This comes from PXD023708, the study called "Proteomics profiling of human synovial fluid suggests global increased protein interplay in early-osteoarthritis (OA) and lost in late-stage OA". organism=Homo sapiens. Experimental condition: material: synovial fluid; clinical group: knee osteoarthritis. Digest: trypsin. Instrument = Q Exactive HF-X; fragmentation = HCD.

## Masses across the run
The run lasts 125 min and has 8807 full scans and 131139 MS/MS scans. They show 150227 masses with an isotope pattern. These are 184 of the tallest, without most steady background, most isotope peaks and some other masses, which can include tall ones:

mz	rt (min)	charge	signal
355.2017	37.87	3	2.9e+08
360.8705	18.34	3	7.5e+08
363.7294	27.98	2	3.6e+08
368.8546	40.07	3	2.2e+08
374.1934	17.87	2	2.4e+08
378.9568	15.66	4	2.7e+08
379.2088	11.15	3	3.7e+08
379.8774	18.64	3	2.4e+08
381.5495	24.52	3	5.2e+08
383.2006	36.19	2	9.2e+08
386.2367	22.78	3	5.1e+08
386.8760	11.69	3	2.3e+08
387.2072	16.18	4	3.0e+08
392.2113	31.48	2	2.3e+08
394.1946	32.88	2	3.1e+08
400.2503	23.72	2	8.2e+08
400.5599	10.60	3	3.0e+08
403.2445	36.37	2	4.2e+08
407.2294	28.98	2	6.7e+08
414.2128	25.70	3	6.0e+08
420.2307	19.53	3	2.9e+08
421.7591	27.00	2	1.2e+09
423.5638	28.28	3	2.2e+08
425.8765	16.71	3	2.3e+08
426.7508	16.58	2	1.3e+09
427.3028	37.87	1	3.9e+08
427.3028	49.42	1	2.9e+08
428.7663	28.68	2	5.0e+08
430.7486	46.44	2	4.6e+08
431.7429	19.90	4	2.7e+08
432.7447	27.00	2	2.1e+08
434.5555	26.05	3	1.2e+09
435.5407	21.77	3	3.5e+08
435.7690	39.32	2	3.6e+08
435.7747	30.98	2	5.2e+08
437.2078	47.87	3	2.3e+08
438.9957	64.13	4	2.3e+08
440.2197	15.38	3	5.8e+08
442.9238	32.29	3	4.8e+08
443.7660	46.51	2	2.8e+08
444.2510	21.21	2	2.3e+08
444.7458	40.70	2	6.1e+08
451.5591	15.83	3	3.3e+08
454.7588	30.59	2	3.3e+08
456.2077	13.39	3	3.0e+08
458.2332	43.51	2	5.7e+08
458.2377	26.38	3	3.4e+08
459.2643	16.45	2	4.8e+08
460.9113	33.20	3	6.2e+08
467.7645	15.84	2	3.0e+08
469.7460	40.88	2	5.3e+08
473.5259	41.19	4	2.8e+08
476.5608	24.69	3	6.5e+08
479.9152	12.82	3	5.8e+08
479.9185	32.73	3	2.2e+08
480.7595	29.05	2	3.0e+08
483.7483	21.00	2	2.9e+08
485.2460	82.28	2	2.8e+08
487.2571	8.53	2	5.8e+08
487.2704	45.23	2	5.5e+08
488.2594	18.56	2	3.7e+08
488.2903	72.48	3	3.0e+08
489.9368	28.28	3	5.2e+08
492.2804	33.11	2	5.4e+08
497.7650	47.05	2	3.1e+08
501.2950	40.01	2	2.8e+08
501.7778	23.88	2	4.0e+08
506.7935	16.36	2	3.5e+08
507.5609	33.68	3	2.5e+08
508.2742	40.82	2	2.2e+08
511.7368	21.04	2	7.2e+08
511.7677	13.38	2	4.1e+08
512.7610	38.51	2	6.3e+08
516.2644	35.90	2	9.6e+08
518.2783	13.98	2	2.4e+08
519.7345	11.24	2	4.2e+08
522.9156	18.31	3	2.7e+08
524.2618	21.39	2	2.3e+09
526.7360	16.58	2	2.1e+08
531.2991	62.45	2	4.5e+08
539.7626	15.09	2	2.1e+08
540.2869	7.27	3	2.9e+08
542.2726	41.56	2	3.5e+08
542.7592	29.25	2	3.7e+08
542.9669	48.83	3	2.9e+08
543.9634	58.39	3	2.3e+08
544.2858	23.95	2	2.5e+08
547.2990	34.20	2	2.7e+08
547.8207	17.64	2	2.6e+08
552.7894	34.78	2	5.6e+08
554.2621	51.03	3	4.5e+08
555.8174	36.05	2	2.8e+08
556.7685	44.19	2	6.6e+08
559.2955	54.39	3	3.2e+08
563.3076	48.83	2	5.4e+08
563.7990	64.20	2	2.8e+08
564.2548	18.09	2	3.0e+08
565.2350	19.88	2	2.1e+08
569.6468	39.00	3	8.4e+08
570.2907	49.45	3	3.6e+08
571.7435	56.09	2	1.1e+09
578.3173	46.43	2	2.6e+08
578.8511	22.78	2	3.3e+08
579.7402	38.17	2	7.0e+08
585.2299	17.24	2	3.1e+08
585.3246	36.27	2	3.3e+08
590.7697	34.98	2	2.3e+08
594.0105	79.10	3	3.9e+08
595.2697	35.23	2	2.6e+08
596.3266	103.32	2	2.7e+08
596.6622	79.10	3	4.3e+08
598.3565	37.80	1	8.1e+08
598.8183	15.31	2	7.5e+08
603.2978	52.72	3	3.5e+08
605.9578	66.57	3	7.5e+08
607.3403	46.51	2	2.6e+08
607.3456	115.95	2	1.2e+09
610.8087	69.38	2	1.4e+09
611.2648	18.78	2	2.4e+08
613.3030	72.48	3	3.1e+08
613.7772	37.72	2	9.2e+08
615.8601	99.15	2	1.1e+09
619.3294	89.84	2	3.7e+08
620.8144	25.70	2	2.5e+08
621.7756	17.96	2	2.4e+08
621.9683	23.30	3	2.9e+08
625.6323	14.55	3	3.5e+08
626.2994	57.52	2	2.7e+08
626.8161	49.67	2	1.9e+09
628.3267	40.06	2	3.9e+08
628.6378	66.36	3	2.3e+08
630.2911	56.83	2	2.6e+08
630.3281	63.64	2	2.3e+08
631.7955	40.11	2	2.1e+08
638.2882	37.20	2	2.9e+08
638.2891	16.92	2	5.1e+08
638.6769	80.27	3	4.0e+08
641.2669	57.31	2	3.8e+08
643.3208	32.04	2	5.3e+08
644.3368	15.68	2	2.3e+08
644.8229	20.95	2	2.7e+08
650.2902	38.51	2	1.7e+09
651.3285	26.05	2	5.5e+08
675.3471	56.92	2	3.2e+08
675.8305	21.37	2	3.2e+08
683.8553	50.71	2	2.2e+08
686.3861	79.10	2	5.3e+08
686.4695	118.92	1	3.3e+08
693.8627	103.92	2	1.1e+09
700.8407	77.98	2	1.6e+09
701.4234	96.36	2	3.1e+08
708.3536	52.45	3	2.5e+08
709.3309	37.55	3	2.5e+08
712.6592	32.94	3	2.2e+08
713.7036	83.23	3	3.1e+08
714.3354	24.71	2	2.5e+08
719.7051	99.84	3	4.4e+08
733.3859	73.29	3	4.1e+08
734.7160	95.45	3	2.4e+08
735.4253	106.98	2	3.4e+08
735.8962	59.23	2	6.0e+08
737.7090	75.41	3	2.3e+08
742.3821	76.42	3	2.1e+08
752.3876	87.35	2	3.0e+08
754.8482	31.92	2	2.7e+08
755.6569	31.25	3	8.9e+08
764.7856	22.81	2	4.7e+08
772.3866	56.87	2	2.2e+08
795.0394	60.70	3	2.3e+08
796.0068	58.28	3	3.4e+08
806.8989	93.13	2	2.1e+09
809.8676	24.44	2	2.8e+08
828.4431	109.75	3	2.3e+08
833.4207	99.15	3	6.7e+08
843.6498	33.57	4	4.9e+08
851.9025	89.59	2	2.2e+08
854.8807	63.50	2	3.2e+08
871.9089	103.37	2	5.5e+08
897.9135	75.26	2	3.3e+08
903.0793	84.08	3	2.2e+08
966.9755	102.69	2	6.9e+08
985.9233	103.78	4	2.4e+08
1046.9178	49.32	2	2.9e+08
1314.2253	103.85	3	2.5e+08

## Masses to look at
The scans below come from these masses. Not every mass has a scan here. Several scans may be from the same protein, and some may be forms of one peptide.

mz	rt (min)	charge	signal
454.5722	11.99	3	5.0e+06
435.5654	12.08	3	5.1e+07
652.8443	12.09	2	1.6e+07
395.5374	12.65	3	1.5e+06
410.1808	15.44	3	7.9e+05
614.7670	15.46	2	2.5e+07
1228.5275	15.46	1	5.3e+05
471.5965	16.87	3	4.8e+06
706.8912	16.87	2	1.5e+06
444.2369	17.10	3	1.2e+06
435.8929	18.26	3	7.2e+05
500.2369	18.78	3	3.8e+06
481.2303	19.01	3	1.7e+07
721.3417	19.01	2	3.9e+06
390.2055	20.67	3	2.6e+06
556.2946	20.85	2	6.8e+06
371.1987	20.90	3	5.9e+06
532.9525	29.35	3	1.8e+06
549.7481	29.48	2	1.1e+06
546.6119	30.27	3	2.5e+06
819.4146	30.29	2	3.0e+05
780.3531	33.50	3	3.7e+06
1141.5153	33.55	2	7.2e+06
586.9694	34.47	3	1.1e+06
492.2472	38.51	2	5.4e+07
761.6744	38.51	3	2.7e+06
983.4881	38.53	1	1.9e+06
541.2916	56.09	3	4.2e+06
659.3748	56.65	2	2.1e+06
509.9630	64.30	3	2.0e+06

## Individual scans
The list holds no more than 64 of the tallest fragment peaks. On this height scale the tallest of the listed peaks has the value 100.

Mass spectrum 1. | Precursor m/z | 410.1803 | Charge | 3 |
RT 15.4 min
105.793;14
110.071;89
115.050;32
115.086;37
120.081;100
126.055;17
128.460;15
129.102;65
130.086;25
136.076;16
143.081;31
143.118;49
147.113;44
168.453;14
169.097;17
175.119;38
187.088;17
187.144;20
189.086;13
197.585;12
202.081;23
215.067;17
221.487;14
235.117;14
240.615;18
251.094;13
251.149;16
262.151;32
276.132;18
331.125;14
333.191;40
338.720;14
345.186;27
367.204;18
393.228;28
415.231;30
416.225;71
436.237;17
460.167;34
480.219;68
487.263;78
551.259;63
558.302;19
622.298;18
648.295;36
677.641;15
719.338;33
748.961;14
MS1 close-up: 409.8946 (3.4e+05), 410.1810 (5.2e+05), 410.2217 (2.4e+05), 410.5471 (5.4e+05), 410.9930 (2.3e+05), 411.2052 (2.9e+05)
Fragment matches:
175.119 y1 +R
262.151 y2 +S
480.219 y4 +AM[Oxidation]
240.615 y4++
551.259 y5 +A
276.132 y5++
622.298 y6 +A
202.081 b2 +NS
331.125 b3 +E
460.167 b4 +E
345.186 y3-CH4SO
416.225 y4-CH4SO
487.263 y5-CH4SO
558.302 y6-CH4SO
120.081 imm F
Likeliest peptide: NSEEFAAAM[Oxidation]SR
Confidence: high, 99%
Close rivals: nothing close

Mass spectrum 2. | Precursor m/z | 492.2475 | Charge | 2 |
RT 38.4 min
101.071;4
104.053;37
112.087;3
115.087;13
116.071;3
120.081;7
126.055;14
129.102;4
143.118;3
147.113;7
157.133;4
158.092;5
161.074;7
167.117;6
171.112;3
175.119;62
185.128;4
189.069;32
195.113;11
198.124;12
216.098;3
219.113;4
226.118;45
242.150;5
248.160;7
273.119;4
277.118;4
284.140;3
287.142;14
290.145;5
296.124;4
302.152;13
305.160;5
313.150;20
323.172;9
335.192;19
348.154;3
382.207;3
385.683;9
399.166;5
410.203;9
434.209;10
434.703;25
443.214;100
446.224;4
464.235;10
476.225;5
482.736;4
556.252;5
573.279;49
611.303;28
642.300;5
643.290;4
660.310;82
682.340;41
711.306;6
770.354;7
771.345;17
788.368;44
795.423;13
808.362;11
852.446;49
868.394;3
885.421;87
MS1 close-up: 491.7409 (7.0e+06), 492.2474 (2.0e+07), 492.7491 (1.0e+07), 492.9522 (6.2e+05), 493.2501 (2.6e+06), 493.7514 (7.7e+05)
Fragment matches:
147.113 y1 +K
248.160 y2 +T
335.192 y3 +S
464.235 y4 +E
611.303 y5 +F
682.340 y6 +A
795.423 y7 +L
852.446 y8 +G
189.069 b2 +MG
302.152 b3 +L
129.102 y1-H2O
446.224 y4-H2O
284.140 b3-H2O
161.074 a2
242.150 internal GLA
348.154 internal AFE
104.053 imm M
120.081 imm F
Likeliest peptide: MGLAFESTK
Confidence: high, 99%
Close rivals: nothing close

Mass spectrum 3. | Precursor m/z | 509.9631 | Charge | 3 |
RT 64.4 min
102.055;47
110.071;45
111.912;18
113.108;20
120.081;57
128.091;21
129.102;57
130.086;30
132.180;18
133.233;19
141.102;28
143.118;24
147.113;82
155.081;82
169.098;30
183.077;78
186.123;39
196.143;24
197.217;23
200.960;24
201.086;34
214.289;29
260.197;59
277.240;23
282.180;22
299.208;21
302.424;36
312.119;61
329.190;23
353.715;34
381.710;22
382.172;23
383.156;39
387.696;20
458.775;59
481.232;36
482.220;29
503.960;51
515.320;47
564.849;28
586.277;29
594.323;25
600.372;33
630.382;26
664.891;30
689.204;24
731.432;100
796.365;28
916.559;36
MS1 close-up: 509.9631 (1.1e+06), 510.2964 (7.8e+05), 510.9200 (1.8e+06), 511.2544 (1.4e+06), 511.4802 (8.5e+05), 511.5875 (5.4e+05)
Fragment matches:
147.113 y1 +K
260.197 y2 +L
630.382 y5 +LQE
731.432 y6 +T
916.559 y7 +K[Carbamidomethyl]
458.775 y7++
515.320 y8++ +L
564.849 y9++ +V
600.372 y10++ +A
664.891 y11++ +E
129.102 y1-H2O
130.086 y1-NH3
183.077 b2-NH3
312.119 b3-NH3
382.172 b4-H2O
383.156 b4-NH3
482.220 b5-NH3
594.323 b6-H2O
503.960 prec-H2O+++
201.086 internal AE
299.208 internal LK[Carbamidomethyl]
102.055 imm E
Likeliest peptide: QAEAVLK[Carbamidomethyl]TLQELK
Confidence: fairly high, 90%
Close rivals: nothing close

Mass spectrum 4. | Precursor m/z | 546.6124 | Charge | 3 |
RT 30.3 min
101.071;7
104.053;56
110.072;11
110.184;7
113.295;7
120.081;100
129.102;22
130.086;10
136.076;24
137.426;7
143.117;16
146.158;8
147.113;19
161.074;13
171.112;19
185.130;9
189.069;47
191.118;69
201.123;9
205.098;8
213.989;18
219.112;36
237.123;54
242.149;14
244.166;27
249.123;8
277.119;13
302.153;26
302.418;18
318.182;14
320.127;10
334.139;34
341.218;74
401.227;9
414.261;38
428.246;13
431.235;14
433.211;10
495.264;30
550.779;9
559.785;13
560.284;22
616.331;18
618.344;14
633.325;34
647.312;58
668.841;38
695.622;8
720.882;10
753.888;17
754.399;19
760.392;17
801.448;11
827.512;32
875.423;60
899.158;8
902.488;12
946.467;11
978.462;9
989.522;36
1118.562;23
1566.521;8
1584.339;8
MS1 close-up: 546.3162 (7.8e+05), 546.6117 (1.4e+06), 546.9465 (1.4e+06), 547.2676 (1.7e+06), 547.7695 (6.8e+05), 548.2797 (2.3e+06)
Against scan 2, the neutral mass is about 654.33 Da heavier. Recurring here: scan 2's b2, b3 and y1. Moved by the same mass: that scan's y2 to 902.488 (y8 here), y3 to 989.522 (y9 here), y4 to 1118.562 (y10 here).
Fragment matches:
147.113 y1 +K
244.166 y2 +P
341.218 y3 +P
171.112 y3++
428.246 y4 +S
616.331 y6 +ST
801.448 y7 +K[Carbamidomethyl]
401.227 y7++
902.488 y8 +T
989.522 y9 +S
495.264 y9++
1118.562 y10 +E
559.785 y10++
633.325 y11++ +F
668.841 y12++ +A
753.888 y14++ +GL
189.069 b2 +MG
302.153 b3 +L
129.102 y1-H2O
130.086 y1-NH3
550.779 y10-H2O++
161.074 a2
185.130 internal LA
191.118 internal AF-CO
219.112 internal AF
242.149 internal GLA
249.123 internal FE-CO
277.119 internal FE
104.053 imm M
120.081 imm F
Likeliest peptide: MGLAFESTK[Carbamidomethyl]STSPPK
Confidence: fairly high, 90%
Close rivals: nothing close

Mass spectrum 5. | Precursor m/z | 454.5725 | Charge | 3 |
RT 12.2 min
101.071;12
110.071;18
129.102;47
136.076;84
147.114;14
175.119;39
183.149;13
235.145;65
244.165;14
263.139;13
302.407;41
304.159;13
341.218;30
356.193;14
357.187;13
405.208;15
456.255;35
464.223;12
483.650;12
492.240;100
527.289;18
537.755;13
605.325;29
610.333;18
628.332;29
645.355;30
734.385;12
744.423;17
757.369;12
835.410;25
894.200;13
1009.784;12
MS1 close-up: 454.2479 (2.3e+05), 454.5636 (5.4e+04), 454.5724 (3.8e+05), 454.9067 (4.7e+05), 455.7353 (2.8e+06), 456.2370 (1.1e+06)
Fragment matches:
175.119 y1 +R
304.159 y2 +E
405.208 y3 +T
492.240 y4 +S
605.325 y5 +I
835.410 y7 +TE
357.187 b3 +K[Carbamidomethyl]GN
456.255 b4 +V
527.289 b5 +A
628.332 b6 +T
757.369 b7 +E
610.333 b6-H2O
Likeliest peptide: K[Carbamidomethyl]GNVATEISTER
Confidence: low, 40%
Close rivals: [Carbamidomethyl]-KGNVATEISTER (very low, 20%); something else (low, 40%)
The doubt is over which residue is modified.

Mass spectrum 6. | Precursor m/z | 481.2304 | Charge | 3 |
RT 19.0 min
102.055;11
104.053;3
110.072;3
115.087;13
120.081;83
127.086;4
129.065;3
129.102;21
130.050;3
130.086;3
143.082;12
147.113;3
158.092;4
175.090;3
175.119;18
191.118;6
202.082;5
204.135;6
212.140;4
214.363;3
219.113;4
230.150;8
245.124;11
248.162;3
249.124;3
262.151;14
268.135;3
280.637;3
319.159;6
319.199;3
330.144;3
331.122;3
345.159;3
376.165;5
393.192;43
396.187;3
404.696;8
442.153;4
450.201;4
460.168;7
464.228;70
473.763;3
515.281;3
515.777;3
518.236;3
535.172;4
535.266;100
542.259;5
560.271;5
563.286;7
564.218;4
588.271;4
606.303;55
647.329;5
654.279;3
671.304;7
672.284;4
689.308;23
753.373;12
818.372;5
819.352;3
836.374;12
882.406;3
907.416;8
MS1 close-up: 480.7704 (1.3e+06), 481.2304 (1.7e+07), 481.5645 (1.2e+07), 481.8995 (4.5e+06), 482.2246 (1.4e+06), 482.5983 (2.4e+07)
Fragment matches:
175.119 y1 +R
262.151 y2 +S
393.192 y3 +M
464.228 y4 +A
535.266 y5 +A
268.135 y5++
606.303 y6 +A
753.373 y7 +F
882.406 y8 +E
230.150 b2 +TK
560.271 b5 +NSE
280.637 b5++
689.308 b6 +E
345.159 b6++
836.374 b7 +F
907.416 b8 +A
158.092 y1-NH3
245.124 y2-NH3
376.165 y3-NH3
518.236 y5-NH3
212.140 b2-H2O
542.259 b5-H2O
671.304 b6-H2O
672.284 b6-NH3
818.372 b7-H2O
819.352 b7-NH3
115.087 internal AA-CO
143.082 internal AA
191.118 internal FA-CO
202.082 internal NS
219.113 internal FA
331.122 internal NSE
460.168 internal NSEE
102.055 imm E
104.053 imm M
120.081 imm F
Likeliest peptide: TKNSEEFAAAMSR
Confidence: fairly high, 95%
Close rivals: nothing close

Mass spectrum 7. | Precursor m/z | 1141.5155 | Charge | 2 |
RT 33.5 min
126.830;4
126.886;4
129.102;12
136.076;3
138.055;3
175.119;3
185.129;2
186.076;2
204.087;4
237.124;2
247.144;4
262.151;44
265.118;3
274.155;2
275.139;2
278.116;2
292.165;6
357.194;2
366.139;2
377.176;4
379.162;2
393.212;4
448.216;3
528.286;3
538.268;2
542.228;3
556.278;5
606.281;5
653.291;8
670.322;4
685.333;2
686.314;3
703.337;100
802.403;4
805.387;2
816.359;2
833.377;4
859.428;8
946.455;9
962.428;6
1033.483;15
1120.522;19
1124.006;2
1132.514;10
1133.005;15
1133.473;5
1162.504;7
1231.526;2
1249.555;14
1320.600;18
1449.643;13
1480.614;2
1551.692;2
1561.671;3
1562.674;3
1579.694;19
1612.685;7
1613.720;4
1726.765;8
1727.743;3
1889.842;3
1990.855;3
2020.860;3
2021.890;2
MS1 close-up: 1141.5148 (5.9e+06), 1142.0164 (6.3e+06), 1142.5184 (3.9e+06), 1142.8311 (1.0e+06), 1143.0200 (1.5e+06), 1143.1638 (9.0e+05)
Fragment matches:
175.119 y1 +R
262.151 y2 +S
377.176 y3 +D
448.216 y4 +A
606.281 y6 +GT
703.337 y7 +P
802.403 y8 +V
859.428 y9 +G
946.455 y10 +S
1120.522 y12 +SS
1320.600 y14 +AE
1449.643 y15 +E
1612.685 y16 +Y
1726.765 y17 +N
1889.842 y18 +Y
1990.855 y19 +T
292.165 b2 +KY
393.212 b3 +T
556.278 b4 +Y
670.322 b5 +N
833.377 b6 +Y
962.428 b7 +E
1162.504 b9 +AE
1249.555 b10 +S
1480.614 b13 +SSG
1579.694 b14 +V
2020.860 b19
685.333 y7-H2O
686.314 y7-NH3
274.155 b2-H2O
275.139 b2-NH3
538.268 b4-H2O
653.291 b5-NH3
816.359 b6-NH3
1231.526 b10-H2O
1561.671 b14-H2O
1562.674 b14-NH3
805.387 a6
1551.692 a14
1132.514 prec-H2O++
1133.005 prec-NH3++
237.124 internal YT-CO
265.118 internal YT
278.116 internal YN
379.162 internal TYN
542.228 internal YTYN
136.076 imm Y
Likeliest peptide: KYTYNYEAESSSGVPGTADSR
Confidence: high, 99%
Close rivals: nothing close

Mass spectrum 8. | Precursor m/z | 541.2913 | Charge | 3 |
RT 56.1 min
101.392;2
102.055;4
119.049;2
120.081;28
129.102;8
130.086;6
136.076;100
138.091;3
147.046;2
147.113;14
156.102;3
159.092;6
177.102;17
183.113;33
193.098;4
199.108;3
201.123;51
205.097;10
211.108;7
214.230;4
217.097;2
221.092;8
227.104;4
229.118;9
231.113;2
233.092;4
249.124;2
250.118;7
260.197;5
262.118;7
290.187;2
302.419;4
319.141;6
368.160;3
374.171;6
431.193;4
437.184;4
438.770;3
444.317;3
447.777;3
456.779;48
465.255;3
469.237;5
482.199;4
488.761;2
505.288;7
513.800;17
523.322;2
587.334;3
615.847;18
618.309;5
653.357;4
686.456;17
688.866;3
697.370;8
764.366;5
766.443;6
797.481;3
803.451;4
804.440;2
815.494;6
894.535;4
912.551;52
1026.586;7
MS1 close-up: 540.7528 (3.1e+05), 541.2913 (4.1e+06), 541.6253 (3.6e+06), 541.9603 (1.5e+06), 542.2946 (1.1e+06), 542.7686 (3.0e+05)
Fragment matches:
147.113 y1 +K
260.197 y2 +L
444.317 y4 +AL
686.456 y6 +GK[Carbamidomethyl]
815.494 y7 +E
912.551 y8 +P
456.779 y8++
1026.586 y9 +N
513.800 y9++
587.334 y10++ +F
615.847 y11++ +G
697.370 y12++ +Y
465.255 y12+++
229.118 b2 +EV
129.102 y1-H2O
130.086 y1-NH3
797.481 y7-H2O
894.535 y8-H2O
447.777 y8-H2O++
505.288 y9-NH3++
688.866 y12-NH3++
211.108 b2-H2O
374.171 b3-H2O
431.193 b4-H2O
102.055 a1
201.123 a2
177.102 internal GF-CO
193.098 internal YG-CO
199.108 internal PE-CO
205.097 internal GF
221.092 internal YG
227.104 internal PE
262.118 internal FN
319.141 internal GFN
368.160 internal YGF
469.237 internal PEGK[Carbamidomethyl]
653.357 internal PEGK[Carbamidomethyl]AL
120.081 imm F
136.076 imm Y
Likeliest peptide: EVYGFNPEGK[Carbamidomethyl]ALLK
Confidence: medium, 75%
Close rivals: something else (very low, 25%)

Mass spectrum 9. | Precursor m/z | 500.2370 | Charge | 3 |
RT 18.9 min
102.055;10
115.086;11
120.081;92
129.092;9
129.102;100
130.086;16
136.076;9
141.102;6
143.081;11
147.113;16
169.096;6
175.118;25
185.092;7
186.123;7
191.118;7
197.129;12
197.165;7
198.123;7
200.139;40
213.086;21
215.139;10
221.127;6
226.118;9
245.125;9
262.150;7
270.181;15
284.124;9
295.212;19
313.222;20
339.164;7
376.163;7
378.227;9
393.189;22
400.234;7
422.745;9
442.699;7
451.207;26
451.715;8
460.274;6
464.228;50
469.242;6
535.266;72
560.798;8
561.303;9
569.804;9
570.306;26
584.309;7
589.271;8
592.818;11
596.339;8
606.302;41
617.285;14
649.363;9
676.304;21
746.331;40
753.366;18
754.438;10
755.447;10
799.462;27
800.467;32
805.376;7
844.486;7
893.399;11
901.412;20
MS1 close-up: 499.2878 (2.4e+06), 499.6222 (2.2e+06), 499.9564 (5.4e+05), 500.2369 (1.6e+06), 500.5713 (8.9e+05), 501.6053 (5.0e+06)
Against scan 6, this peptide measures about 57.02 Da heavier. Recurring here: scan 6's y1, y2, y3, y4, y5, y6 and y7. Shifted by that mass: that scan's b5 to 617.285, b6 to 746.331, b7 to 893.399.
Fragment matches:
175.118 y1 +R
262.150 y2 +S
393.189 y3 +M
464.228 y4 +A
535.266 y5 +A
606.302 y6 +A
753.366 y7 +F
617.285 b5
746.331 b6 +E
893.399 b7 +F
245.125 y2-NH3
376.163 y3-NH3
589.271 y6-NH3
102.055 imm E
120.081 imm F
Likeliest peptide: TK[Carbamidomethyl]NSEEFAAAMSR
Confidence: low, 60%
Close rivals: TKNSE[Carbamidomethyl]EFAAAMSR (very low, 5%); something else (very low, 35%)
The doubt is over which residue is modified.

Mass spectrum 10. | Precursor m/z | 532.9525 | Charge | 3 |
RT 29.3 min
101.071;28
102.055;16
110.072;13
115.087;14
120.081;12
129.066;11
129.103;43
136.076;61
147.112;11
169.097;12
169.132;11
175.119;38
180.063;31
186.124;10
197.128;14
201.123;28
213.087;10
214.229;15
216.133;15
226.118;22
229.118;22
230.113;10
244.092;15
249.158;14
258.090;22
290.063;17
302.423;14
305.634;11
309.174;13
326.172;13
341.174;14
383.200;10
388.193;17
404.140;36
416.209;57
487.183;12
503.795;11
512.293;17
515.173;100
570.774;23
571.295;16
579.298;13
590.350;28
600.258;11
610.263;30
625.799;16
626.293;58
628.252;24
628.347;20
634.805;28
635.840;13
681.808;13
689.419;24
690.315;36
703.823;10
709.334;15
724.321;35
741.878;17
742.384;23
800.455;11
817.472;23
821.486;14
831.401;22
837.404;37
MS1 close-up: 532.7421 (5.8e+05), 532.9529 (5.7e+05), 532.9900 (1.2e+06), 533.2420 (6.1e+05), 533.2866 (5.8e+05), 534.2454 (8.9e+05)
Fragment matches:
147.112 y1 +K
590.350 y5
689.419 y6 +V
817.472 y7 +Q
610.263 b5
305.634 b5++
709.334 b6 +V
129.103 y1-H2O
800.455 y7-NH3
226.118 b2-NH3
388.193 b3-H2O
101.071 imm Q
136.076 imm Y
Likeliest peptide: NKYGM[Oxidation]VAQVTQTLK
Confidence: fairly high, 90%
Close rivals: nothing close

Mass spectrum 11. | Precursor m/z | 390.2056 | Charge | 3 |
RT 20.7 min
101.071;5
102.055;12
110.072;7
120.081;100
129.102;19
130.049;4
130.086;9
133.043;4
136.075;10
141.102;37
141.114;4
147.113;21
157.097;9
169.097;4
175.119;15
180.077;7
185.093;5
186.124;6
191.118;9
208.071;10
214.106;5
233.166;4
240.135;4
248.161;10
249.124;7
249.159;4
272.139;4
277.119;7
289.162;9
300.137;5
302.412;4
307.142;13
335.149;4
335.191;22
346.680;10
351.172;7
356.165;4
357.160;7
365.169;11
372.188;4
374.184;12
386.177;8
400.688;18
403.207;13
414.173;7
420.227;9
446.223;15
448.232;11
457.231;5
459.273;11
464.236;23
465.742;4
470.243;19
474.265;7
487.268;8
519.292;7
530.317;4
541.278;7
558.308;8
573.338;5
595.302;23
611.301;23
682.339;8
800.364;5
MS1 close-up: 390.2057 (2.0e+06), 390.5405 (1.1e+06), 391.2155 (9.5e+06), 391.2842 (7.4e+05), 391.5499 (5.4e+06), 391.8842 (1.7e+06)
Fragment matches:
147.113 y1 +K
248.161 y2 +T
335.191 y3 +S
464.236 y4 +E
611.301 y5 +F
682.339 y6 +A
186.124 b1 +[Carbamidomethyl]-K
374.184 b3 +MG
487.268 b4 +L
558.308 b5 +A
129.102 y1-H2O
130.086 y1-NH3
446.223 y4-H2O
300.137 b2-NH3
357.160 b3-NH3
470.243 b4-NH3
541.278 b5-NH3
459.273 a4
249.124 internal FE-CO
277.119 internal FE
102.055 imm E
120.081 imm F
Likeliest peptide: [Carbamidomethyl]-KMGLAFESTK
Confidence: low, 50%
Close rivals: K[Carbamidomethyl]MGLAFESTK (very low, 25%); something else (very low, 25%)
The doubt is over which residue is modified.

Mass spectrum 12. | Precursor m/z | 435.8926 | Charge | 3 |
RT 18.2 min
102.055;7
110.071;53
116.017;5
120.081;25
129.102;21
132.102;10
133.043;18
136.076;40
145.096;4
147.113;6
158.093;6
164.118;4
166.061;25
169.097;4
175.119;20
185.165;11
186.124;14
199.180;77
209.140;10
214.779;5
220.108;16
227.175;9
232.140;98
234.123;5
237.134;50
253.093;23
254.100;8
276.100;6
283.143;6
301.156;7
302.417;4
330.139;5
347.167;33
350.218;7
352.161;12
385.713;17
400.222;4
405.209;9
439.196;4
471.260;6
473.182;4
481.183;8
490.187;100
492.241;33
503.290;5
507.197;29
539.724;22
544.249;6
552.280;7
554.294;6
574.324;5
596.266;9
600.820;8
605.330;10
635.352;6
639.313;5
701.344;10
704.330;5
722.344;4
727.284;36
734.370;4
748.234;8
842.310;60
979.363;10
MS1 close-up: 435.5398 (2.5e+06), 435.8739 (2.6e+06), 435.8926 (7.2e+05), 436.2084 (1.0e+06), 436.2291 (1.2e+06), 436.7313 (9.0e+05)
Fragment matches:
175.119 y1 +R
405.209 y3 +TE
492.241 y4 +S
605.330 y5 +I
734.370 y6 +E
186.124 b2 +KG
301.156 b3 +N[Deamidated]
400.222 b4 +V
471.260 b5 +A
701.344 b7 +TE
158.093 y1-NH3
169.097 b2-NH3
283.143 b3-H2O
554.294 b6-H2O
102.055 imm E
Likeliest peptide: KGN[Deamidated]VATEISTER
Confidence: fairly high, 85%
Close rivals: something else (very low, 15%)

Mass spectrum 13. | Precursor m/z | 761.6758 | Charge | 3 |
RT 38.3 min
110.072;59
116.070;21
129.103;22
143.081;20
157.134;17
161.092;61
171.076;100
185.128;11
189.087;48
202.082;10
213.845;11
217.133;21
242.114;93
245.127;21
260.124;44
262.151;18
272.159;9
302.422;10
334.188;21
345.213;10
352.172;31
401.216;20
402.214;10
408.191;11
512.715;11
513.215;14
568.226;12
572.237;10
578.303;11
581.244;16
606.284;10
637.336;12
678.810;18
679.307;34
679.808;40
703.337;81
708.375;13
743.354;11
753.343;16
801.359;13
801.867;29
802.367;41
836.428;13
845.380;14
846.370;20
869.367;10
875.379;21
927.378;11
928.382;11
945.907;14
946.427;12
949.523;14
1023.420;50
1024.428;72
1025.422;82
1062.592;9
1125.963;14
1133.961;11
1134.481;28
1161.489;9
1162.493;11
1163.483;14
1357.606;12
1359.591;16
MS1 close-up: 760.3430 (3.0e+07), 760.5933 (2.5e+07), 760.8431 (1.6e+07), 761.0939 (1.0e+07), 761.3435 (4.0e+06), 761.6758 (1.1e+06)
Compared with scan 7, the neutral mass is about 0.99 Da heavier. The peaks in common include that scan's y2, y6 and y7. Moved by the same mass: scan 7's b9 to 1163.483.
Fragment matches:
262.151 y2 +SR
606.284 y6
703.337 y7 +P
352.172 y7++
945.907 y18++
1163.483 b9
245.127 y2-NH3
Likeliest peptide: KYTYN[Deamidated]YEAESSSGVPGTADSR
Confidence: low, 60%
Close rivals: something else (low, 40%)

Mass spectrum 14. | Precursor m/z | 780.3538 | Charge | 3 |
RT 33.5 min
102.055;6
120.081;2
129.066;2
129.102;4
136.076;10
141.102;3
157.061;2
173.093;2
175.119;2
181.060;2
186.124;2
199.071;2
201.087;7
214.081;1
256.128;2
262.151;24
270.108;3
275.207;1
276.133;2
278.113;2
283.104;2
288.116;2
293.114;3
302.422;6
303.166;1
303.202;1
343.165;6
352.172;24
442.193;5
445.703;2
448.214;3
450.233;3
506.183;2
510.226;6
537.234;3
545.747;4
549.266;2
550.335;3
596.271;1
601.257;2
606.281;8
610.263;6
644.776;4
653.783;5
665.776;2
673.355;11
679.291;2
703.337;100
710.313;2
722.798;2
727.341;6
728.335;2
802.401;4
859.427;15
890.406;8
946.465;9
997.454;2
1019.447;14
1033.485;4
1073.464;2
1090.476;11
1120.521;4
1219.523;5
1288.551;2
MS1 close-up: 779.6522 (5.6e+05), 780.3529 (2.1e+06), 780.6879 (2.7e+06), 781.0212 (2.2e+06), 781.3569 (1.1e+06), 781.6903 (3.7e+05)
Compared with scan 7, this peptide measures about 57.02 Da heavier. Shared peaks include that scan's y2, y4, y6, y7, y8, y9, y10 and y12. Shifted by that mass: that scan's b3 to 450.233, b5 to 727.341, b6 to 890.406, b7 to 1019.447, b9 to 1219.523.
Fragment matches:
175.119 y1 +R
262.151 y2 +S
448.214 y4 +AD
549.266 y5 +T
606.281 y6 +G
703.337 y7 +P
352.172 y7++
802.401 y8 +V
859.427 y9 +G
946.465 y10 +S
1033.485 y11 +S
1120.521 y12 +S
450.233 b3 +K[Carbamidomethyl]YT
727.341 b5 +YN
890.406 b6 +Y
445.703 b6++
1019.447 b7 +E
510.226 b7++
1090.476 b8 +A
545.747 b8++
1219.523 b9 +E
610.263 b9++
653.783 b10++ +S
343.165 y7-H2O++
596.271 b4-NH3
710.313 b5-NH3
1073.464 b8-NH3
537.234 b8-NH3++
601.257 b9-H2O++
1288.551 b10-H2O
644.776 b10-H2O++
173.093 internal TA
201.087 internal EA
256.128 internal PGT
278.113 internal YN
293.114 internal YE
442.193 internal PGTAD
102.055 imm E
136.076 imm Y
Likeliest peptide: K[Carbamidomethyl]YTYNYEAESSSGVPGTADSR
Confidence: medium, 70%
Close rivals: [Carbamidomethyl]-KYTYNYEAESSSGVPGTADSR (very low, 20%)
The doubt is over which residue is modified.

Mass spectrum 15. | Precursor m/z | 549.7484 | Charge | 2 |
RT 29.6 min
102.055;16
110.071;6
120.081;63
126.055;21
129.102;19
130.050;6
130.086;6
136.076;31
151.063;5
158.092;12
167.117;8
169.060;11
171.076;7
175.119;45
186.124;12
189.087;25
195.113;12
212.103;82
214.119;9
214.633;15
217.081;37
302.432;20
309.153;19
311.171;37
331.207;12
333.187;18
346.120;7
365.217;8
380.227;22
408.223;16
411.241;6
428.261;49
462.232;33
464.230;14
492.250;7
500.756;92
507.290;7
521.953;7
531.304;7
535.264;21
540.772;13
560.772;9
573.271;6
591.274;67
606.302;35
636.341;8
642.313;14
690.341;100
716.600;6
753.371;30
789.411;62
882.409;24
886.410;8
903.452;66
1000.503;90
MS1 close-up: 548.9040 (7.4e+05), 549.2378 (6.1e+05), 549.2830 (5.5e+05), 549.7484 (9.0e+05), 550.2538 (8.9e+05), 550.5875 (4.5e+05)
Compared with scan 6, this peptide measures about 343.19 Da lighter. Shared peaks include scan 6's y1, y4, y5, y6, y7 and y8. Shifted by that mass: scan 6's b5 to 217.081 (b2 here), b6 to 346.120 (b3 here).
Fragment matches:
175.119 y1 +R
464.230 y4 +AMS
535.264 y5 +A
606.302 y6 +A
753.371 y7 +F
882.409 y8 +E
217.081 b2 +SE
346.120 b3 +E
158.092 y1-NH3
189.087 a2
214.119 internal AAA
102.055 imm E
120.081 imm F
Likeliest peptide: SEEFAAAMSR
Confidence: high, 99%
Close rivals: nothing close

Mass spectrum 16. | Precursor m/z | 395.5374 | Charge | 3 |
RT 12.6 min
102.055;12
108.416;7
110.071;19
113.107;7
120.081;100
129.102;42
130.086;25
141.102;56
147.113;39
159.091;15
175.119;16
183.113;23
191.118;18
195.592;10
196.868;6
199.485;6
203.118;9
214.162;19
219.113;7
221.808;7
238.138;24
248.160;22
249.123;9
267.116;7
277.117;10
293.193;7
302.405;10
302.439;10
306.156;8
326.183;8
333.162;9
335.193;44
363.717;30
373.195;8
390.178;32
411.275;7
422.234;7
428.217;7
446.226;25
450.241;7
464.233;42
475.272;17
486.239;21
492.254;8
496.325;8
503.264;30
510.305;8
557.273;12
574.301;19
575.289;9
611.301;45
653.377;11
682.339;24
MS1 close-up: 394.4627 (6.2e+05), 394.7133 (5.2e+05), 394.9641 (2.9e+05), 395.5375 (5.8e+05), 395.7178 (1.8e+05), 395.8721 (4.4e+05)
Fragment matches:
147.113 y1 +K
248.160 y2 +T
335.193 y3 +S
464.233 y4 +E
611.301 y5 +F
306.156 y5++
682.339 y6 +A
333.162 b2 +[Carbamidomethyl]-KM[Oxidation]
390.178 b3 +G
195.592 b3++
503.264 b4 +L
574.301 b5 +A
129.102 y1-H2O
130.086 y1-NH3
446.226 y4-H2O
326.183 b3-CH4SO
486.239 b4-NH3
510.305 b5-CH4SO
557.273 b5-NH3
475.272 a4
191.118 internal AF-CO
219.113 internal AF
249.123 internal FE-CO
277.117 internal FE
102.055 imm E
120.081 imm F
Likeliest peptide: [Carbamidomethyl]-KM[Oxidation]GLAFESTK
Confidence: low, 45%
Close rivals: K[Carbamidomethyl]M[Oxidation]GLAFESTK (very low, 25%); something else (very low, 30%)
The doubt is over which residue is modified.

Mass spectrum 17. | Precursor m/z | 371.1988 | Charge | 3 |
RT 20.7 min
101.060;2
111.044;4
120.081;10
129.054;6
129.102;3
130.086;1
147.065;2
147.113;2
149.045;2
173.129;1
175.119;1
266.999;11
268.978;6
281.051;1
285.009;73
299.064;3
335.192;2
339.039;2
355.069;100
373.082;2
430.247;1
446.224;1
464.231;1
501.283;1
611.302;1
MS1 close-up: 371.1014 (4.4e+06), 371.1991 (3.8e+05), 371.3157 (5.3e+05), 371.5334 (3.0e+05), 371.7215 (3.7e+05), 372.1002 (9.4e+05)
Compared with scan 2, the neutral mass is about 128.09 Da heavier. The peaks in common include scan 2's y1, y3, y4 and y5. Moved by the same mass: that scan's b3 to 430.247 (b4 here).
Fragment matches:
147.113 y1 +K
335.192 y3 +ST
464.231 y4 +E
611.302 y5 +F
430.247 b4
501.283 b5 +A
129.102 y1-H2O
130.086 y1-NH3
446.224 y4-H2O
120.081 imm F
Likeliest peptide: KMGLAFESTK
Confidence: fairly high, 90%
Close rivals: nothing close

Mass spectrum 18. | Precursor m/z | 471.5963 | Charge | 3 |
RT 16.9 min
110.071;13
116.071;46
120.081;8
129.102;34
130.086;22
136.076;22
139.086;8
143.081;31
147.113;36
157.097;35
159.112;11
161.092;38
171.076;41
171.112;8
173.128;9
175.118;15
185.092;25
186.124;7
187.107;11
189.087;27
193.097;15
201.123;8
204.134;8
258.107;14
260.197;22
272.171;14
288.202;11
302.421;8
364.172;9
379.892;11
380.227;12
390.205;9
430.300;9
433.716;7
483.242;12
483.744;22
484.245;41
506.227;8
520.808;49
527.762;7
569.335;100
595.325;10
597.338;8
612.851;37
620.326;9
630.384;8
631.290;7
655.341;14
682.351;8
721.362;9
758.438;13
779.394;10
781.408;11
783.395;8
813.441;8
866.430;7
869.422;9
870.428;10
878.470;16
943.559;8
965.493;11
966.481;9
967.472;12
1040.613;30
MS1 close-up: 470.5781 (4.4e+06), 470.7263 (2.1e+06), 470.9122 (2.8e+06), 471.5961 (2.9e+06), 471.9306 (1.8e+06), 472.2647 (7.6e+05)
Fragment matches:
147.113 y1 +K
260.197 y2 +L
430.300 y4 +AV
630.384 y6 +AE
758.438 y7 +Q
943.559 y8 +K[Carbamidomethyl]
1040.613 y9 +P
520.808 y9++
569.335 y10++ +P
379.892 y10+++
612.851 y11++ +S
189.087 b2 +ST
655.341 b6
783.395 b7 +Q
527.762 b10++ +AEA
129.102 y1-H2O
130.086 y1-NH3
171.076 b2-H2O
258.107 b3-H2O
483.242 b9-H2O++
161.092 a2
157.097 internal SP-CO
171.112 internal AV
185.092 internal SP
380.227 internal PPK[Carbamidomethyl]
682.351 internal PK[Carbamidomethyl]QAEA
Likeliest peptide: STSPPK[Carbamidomethyl]QAEAVLK
Confidence: fairly high, 90%
Close rivals: nothing close

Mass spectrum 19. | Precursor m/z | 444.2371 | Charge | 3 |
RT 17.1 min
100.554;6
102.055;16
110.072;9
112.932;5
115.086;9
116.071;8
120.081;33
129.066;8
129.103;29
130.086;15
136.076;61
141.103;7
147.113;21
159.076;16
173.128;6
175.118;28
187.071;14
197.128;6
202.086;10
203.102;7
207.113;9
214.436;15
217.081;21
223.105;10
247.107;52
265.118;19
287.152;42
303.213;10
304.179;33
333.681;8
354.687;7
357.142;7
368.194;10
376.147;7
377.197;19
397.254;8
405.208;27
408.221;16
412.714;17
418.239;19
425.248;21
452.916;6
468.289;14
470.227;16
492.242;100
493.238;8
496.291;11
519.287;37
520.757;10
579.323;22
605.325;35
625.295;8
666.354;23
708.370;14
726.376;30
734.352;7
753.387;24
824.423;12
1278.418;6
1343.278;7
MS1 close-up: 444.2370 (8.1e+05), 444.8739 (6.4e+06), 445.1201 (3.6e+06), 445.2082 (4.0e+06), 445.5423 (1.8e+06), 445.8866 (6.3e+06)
Fragment matches: no assignments
Likeliest peptide: no reliable match

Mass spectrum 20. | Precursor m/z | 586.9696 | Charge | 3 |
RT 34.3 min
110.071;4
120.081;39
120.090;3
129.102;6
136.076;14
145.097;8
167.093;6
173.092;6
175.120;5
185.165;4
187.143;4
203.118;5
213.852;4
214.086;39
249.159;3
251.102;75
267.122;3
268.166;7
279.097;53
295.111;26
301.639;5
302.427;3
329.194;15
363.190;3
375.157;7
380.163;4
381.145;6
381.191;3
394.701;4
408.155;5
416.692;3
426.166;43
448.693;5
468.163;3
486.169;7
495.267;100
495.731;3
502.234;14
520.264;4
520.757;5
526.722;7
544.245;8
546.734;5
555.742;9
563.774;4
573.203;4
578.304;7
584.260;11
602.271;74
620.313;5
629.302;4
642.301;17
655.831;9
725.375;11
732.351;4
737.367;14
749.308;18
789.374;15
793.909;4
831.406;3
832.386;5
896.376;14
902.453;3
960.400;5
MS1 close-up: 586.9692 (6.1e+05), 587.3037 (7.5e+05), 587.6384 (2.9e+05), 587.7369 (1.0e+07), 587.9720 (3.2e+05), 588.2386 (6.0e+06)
Fragment matches:
732.351 y5
831.406 y6 +V
902.453 y7 +A
520.264 y8++ +H
563.774 y9++ +S
620.313 y10++ +L
655.831 y11++ +A
737.367 y12++ +Y
793.909 y13++ +L
173.092 b2 +AT
129.102 y1-H2O
268.166 b3-H2O
145.097 a2
110.071 imm H
136.076 imm Y
Likeliest peptide: ATLYALSHAVNNYH[Carbamidomethyl]K
Confidence: very low, 35%
Close rivals: something else (medium, 65%)

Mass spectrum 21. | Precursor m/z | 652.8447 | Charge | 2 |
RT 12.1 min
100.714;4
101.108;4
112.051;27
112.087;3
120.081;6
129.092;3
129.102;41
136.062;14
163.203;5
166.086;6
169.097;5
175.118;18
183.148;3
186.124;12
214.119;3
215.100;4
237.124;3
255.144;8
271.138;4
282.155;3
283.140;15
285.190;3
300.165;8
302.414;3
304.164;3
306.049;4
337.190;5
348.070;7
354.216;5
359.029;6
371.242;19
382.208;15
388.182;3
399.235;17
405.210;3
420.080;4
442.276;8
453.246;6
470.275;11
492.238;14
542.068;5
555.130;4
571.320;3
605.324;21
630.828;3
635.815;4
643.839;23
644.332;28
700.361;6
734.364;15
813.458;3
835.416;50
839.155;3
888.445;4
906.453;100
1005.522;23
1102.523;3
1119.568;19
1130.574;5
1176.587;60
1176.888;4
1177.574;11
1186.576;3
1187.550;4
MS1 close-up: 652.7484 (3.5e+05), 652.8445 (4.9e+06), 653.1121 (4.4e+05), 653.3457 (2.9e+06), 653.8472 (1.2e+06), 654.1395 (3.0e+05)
Relative to scan 12, this peptide measures about 0.98 Da lighter. Shared peaks include scan 12's b2, y1, y3, y4, y5 and y6. Moved by the same mass: scan 12's b4 to 399.235, b5 to 470.275, b7 to 700.361.
Fragment matches:
175.118 y1 +R
304.164 y2 +E
405.210 y3 +T
492.238 y4 +S
605.324 y5 +I
734.364 y6 +E
835.416 y7 +T
906.453 y8 +A
1005.522 y9 +V
1119.568 y10 +N
1176.587 y11 +G
186.124 b2 +KG
300.165 b3 +N
399.235 b4 +V
470.275 b5 +A
571.320 b6 +T
700.361 b7 +E
813.458 b8 +I
1130.574 b11 +STE
388.182 y3-NH3
888.445 y8-H2O
1102.523 y10-NH3
169.097 b2-NH3
282.155 b3-H2O
283.140 b3-NH3
382.208 b4-NH3
453.246 b5-NH3
101.108 a1
371.242 a4
442.276 a5
643.839 prec-H2O++
644.332 prec-NH3++
214.119 internal NV
271.138 internal GNV
112.087 imm R-NH3
Likeliest peptide: KGNVATEISTER
Confidence: high, 99%
Close rivals: nothing close

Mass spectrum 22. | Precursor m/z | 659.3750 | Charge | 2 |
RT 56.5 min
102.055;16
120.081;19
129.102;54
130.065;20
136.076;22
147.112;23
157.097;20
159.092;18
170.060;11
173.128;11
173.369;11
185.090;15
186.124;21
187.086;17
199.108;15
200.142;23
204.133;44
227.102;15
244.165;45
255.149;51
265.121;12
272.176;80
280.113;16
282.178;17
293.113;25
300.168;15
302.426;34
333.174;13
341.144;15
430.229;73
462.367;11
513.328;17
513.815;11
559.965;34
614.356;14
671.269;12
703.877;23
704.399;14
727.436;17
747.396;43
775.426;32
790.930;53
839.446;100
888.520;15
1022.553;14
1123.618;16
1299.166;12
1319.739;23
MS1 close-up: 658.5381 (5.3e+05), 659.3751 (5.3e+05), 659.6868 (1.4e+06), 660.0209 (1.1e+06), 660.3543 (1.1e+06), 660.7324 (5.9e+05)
Fragment matches:
147.112 y1 +K
204.133 y2 +G
333.174 y3 +E
430.229 y4 +P
614.356 y6 +AI
727.436 y7 +L
513.328 y9++ +LK[Carbamidomethyl]
293.113 b2 +YE
704.399 b5 +LK[Carbamidomethyl]L
775.426 b6 +A
888.520 b7 +I
129.102 y1-H2O
186.124 y2-H2O
265.121 a2
102.055 imm E
136.076 imm Y
Likeliest peptide: YELK[Carbamidomethyl]LAIPEGK
Confidence: medium, 70%
Close rivals: something else (very low, 30%)

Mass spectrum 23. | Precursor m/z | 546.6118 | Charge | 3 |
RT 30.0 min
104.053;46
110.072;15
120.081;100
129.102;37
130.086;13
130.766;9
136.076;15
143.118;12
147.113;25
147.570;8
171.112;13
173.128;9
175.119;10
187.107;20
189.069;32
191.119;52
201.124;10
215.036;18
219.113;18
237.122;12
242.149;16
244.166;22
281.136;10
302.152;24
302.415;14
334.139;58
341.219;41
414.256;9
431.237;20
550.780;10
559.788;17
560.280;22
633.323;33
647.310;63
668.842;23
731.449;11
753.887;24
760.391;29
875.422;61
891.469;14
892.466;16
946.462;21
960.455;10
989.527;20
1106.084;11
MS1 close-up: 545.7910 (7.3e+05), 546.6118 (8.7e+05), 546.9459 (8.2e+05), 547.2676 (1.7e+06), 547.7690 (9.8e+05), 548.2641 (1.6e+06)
Same precursor as scan 4 and at about the same time. The peaks in common include scan 4's y2, y3, y3++, y9, y10++, y11++, y12++ and y14++.
Fragment matches:
147.113 y1 +K
244.166 y2 +P
341.219 y3 +P
171.112 y3++
989.527 y9
559.788 y10++ +E
633.323 y11++ +F
668.842 y12++ +A
753.887 y14++ +GL
189.069 b2 +MG
302.152 b3 +L
129.102 y1-H2O
130.086 y1-NH3
550.780 y10-H2O++
191.119 internal AF-CO
219.113 internal AF
242.149 internal GLA
104.053 imm M
120.081 imm F
Likeliest peptide: MGLAFESTK[Carbamidomethyl]STSPPK
Confidence: medium, 70%
Close rivals: something else (very low, 30%)

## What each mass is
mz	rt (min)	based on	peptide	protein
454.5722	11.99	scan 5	K[Carbamidomethyl]GNVATEISTER (only a guess)	APOB, if the peptide is right
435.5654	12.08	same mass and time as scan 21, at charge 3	KGNVATEISTER	APOB
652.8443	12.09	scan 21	KGNVATEISTER	APOB
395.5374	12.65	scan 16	[Carbamidomethyl]-KM[Oxidation]GLAFESTK (only a guess)	APOB, if the peptide is right
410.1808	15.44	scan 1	NSEEFAAAM[Oxidation]SR	APOB
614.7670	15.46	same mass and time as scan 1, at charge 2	NSEEFAAAM[Oxidation]SR	APOB
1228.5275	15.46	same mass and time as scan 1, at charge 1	NSEEFAAAM[Oxidation]SR	APOB
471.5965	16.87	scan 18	STSPPK[Carbamidomethyl]QAEAVLK	APOB
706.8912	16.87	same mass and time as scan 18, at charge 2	STSPPK[Carbamidomethyl]QAEAVLK	APOB
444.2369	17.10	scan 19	not assigned	-
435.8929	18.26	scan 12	KGN[Deamidated]VATEISTER	APOB
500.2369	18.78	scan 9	TK[Carbamidomethyl]NSEEFAAAMSR (uncertain)	APOB, if the peptide is right
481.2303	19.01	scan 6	TKNSEEFAAAMSR	APOB
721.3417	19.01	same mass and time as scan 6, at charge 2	TKNSEEFAAAMSR	APOB
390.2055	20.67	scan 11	[Carbamidomethyl]-KMGLAFESTK (only a guess)	APOB, if the peptide is right
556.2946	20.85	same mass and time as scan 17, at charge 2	KMGLAFESTK	APOB
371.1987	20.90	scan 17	KMGLAFESTK	APOB
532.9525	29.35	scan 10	NKYGM[Oxidation]VAQVTQTLK	APOB
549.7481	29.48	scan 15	SEEFAAAMSR	APOB
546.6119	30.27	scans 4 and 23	MGLAFESTK[Carbamidomethyl]STSPPK	APOB
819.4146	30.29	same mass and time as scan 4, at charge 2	MGLAFESTK[Carbamidomethyl]STSPPK	APOB
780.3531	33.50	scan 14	K[Carbamidomethyl]YTYNYEAESSSGVPGTADSR (site uncertain)	APOB
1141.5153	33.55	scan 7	KYTYNYEAESSSGVPGTADSR	APOB
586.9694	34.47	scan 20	ATLYALSHAVNNYH[Carbamidomethyl]K (only a guess)	APOB, if the peptide is right
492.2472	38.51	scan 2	MGLAFESTK	APOB
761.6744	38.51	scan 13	KYTYN[Deamidated]YEAESSSGVPGTADSR (uncertain)	APOB, if the peptide is right
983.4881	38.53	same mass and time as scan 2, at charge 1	MGLAFESTK	APOB
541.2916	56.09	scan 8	EVYGFNPEGK[Carbamidomethyl]ALLK (uncertain)	APOB, if the peptide is right
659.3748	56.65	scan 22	YELK[Carbamidomethyl]LAIPEGK (uncertain)	APOB, if the peptide is right
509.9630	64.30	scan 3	QAEAVLK[Carbamidomethyl]TLQELK	APOB

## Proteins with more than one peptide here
- Scans 1, 2, 3, 4, 6, 7, 10, 12, 14, 15, 17, 18 and 21: 11 peptides of Apolipoprotein B-100 (APOB, P04114). These scans cover residues 51-71, 116-128, 196-207, 274-287 and 305-333 of its 4563 residues. Scans 5, 8, 9, 11, 13, 16, 20, 22 and 23 may belong here too.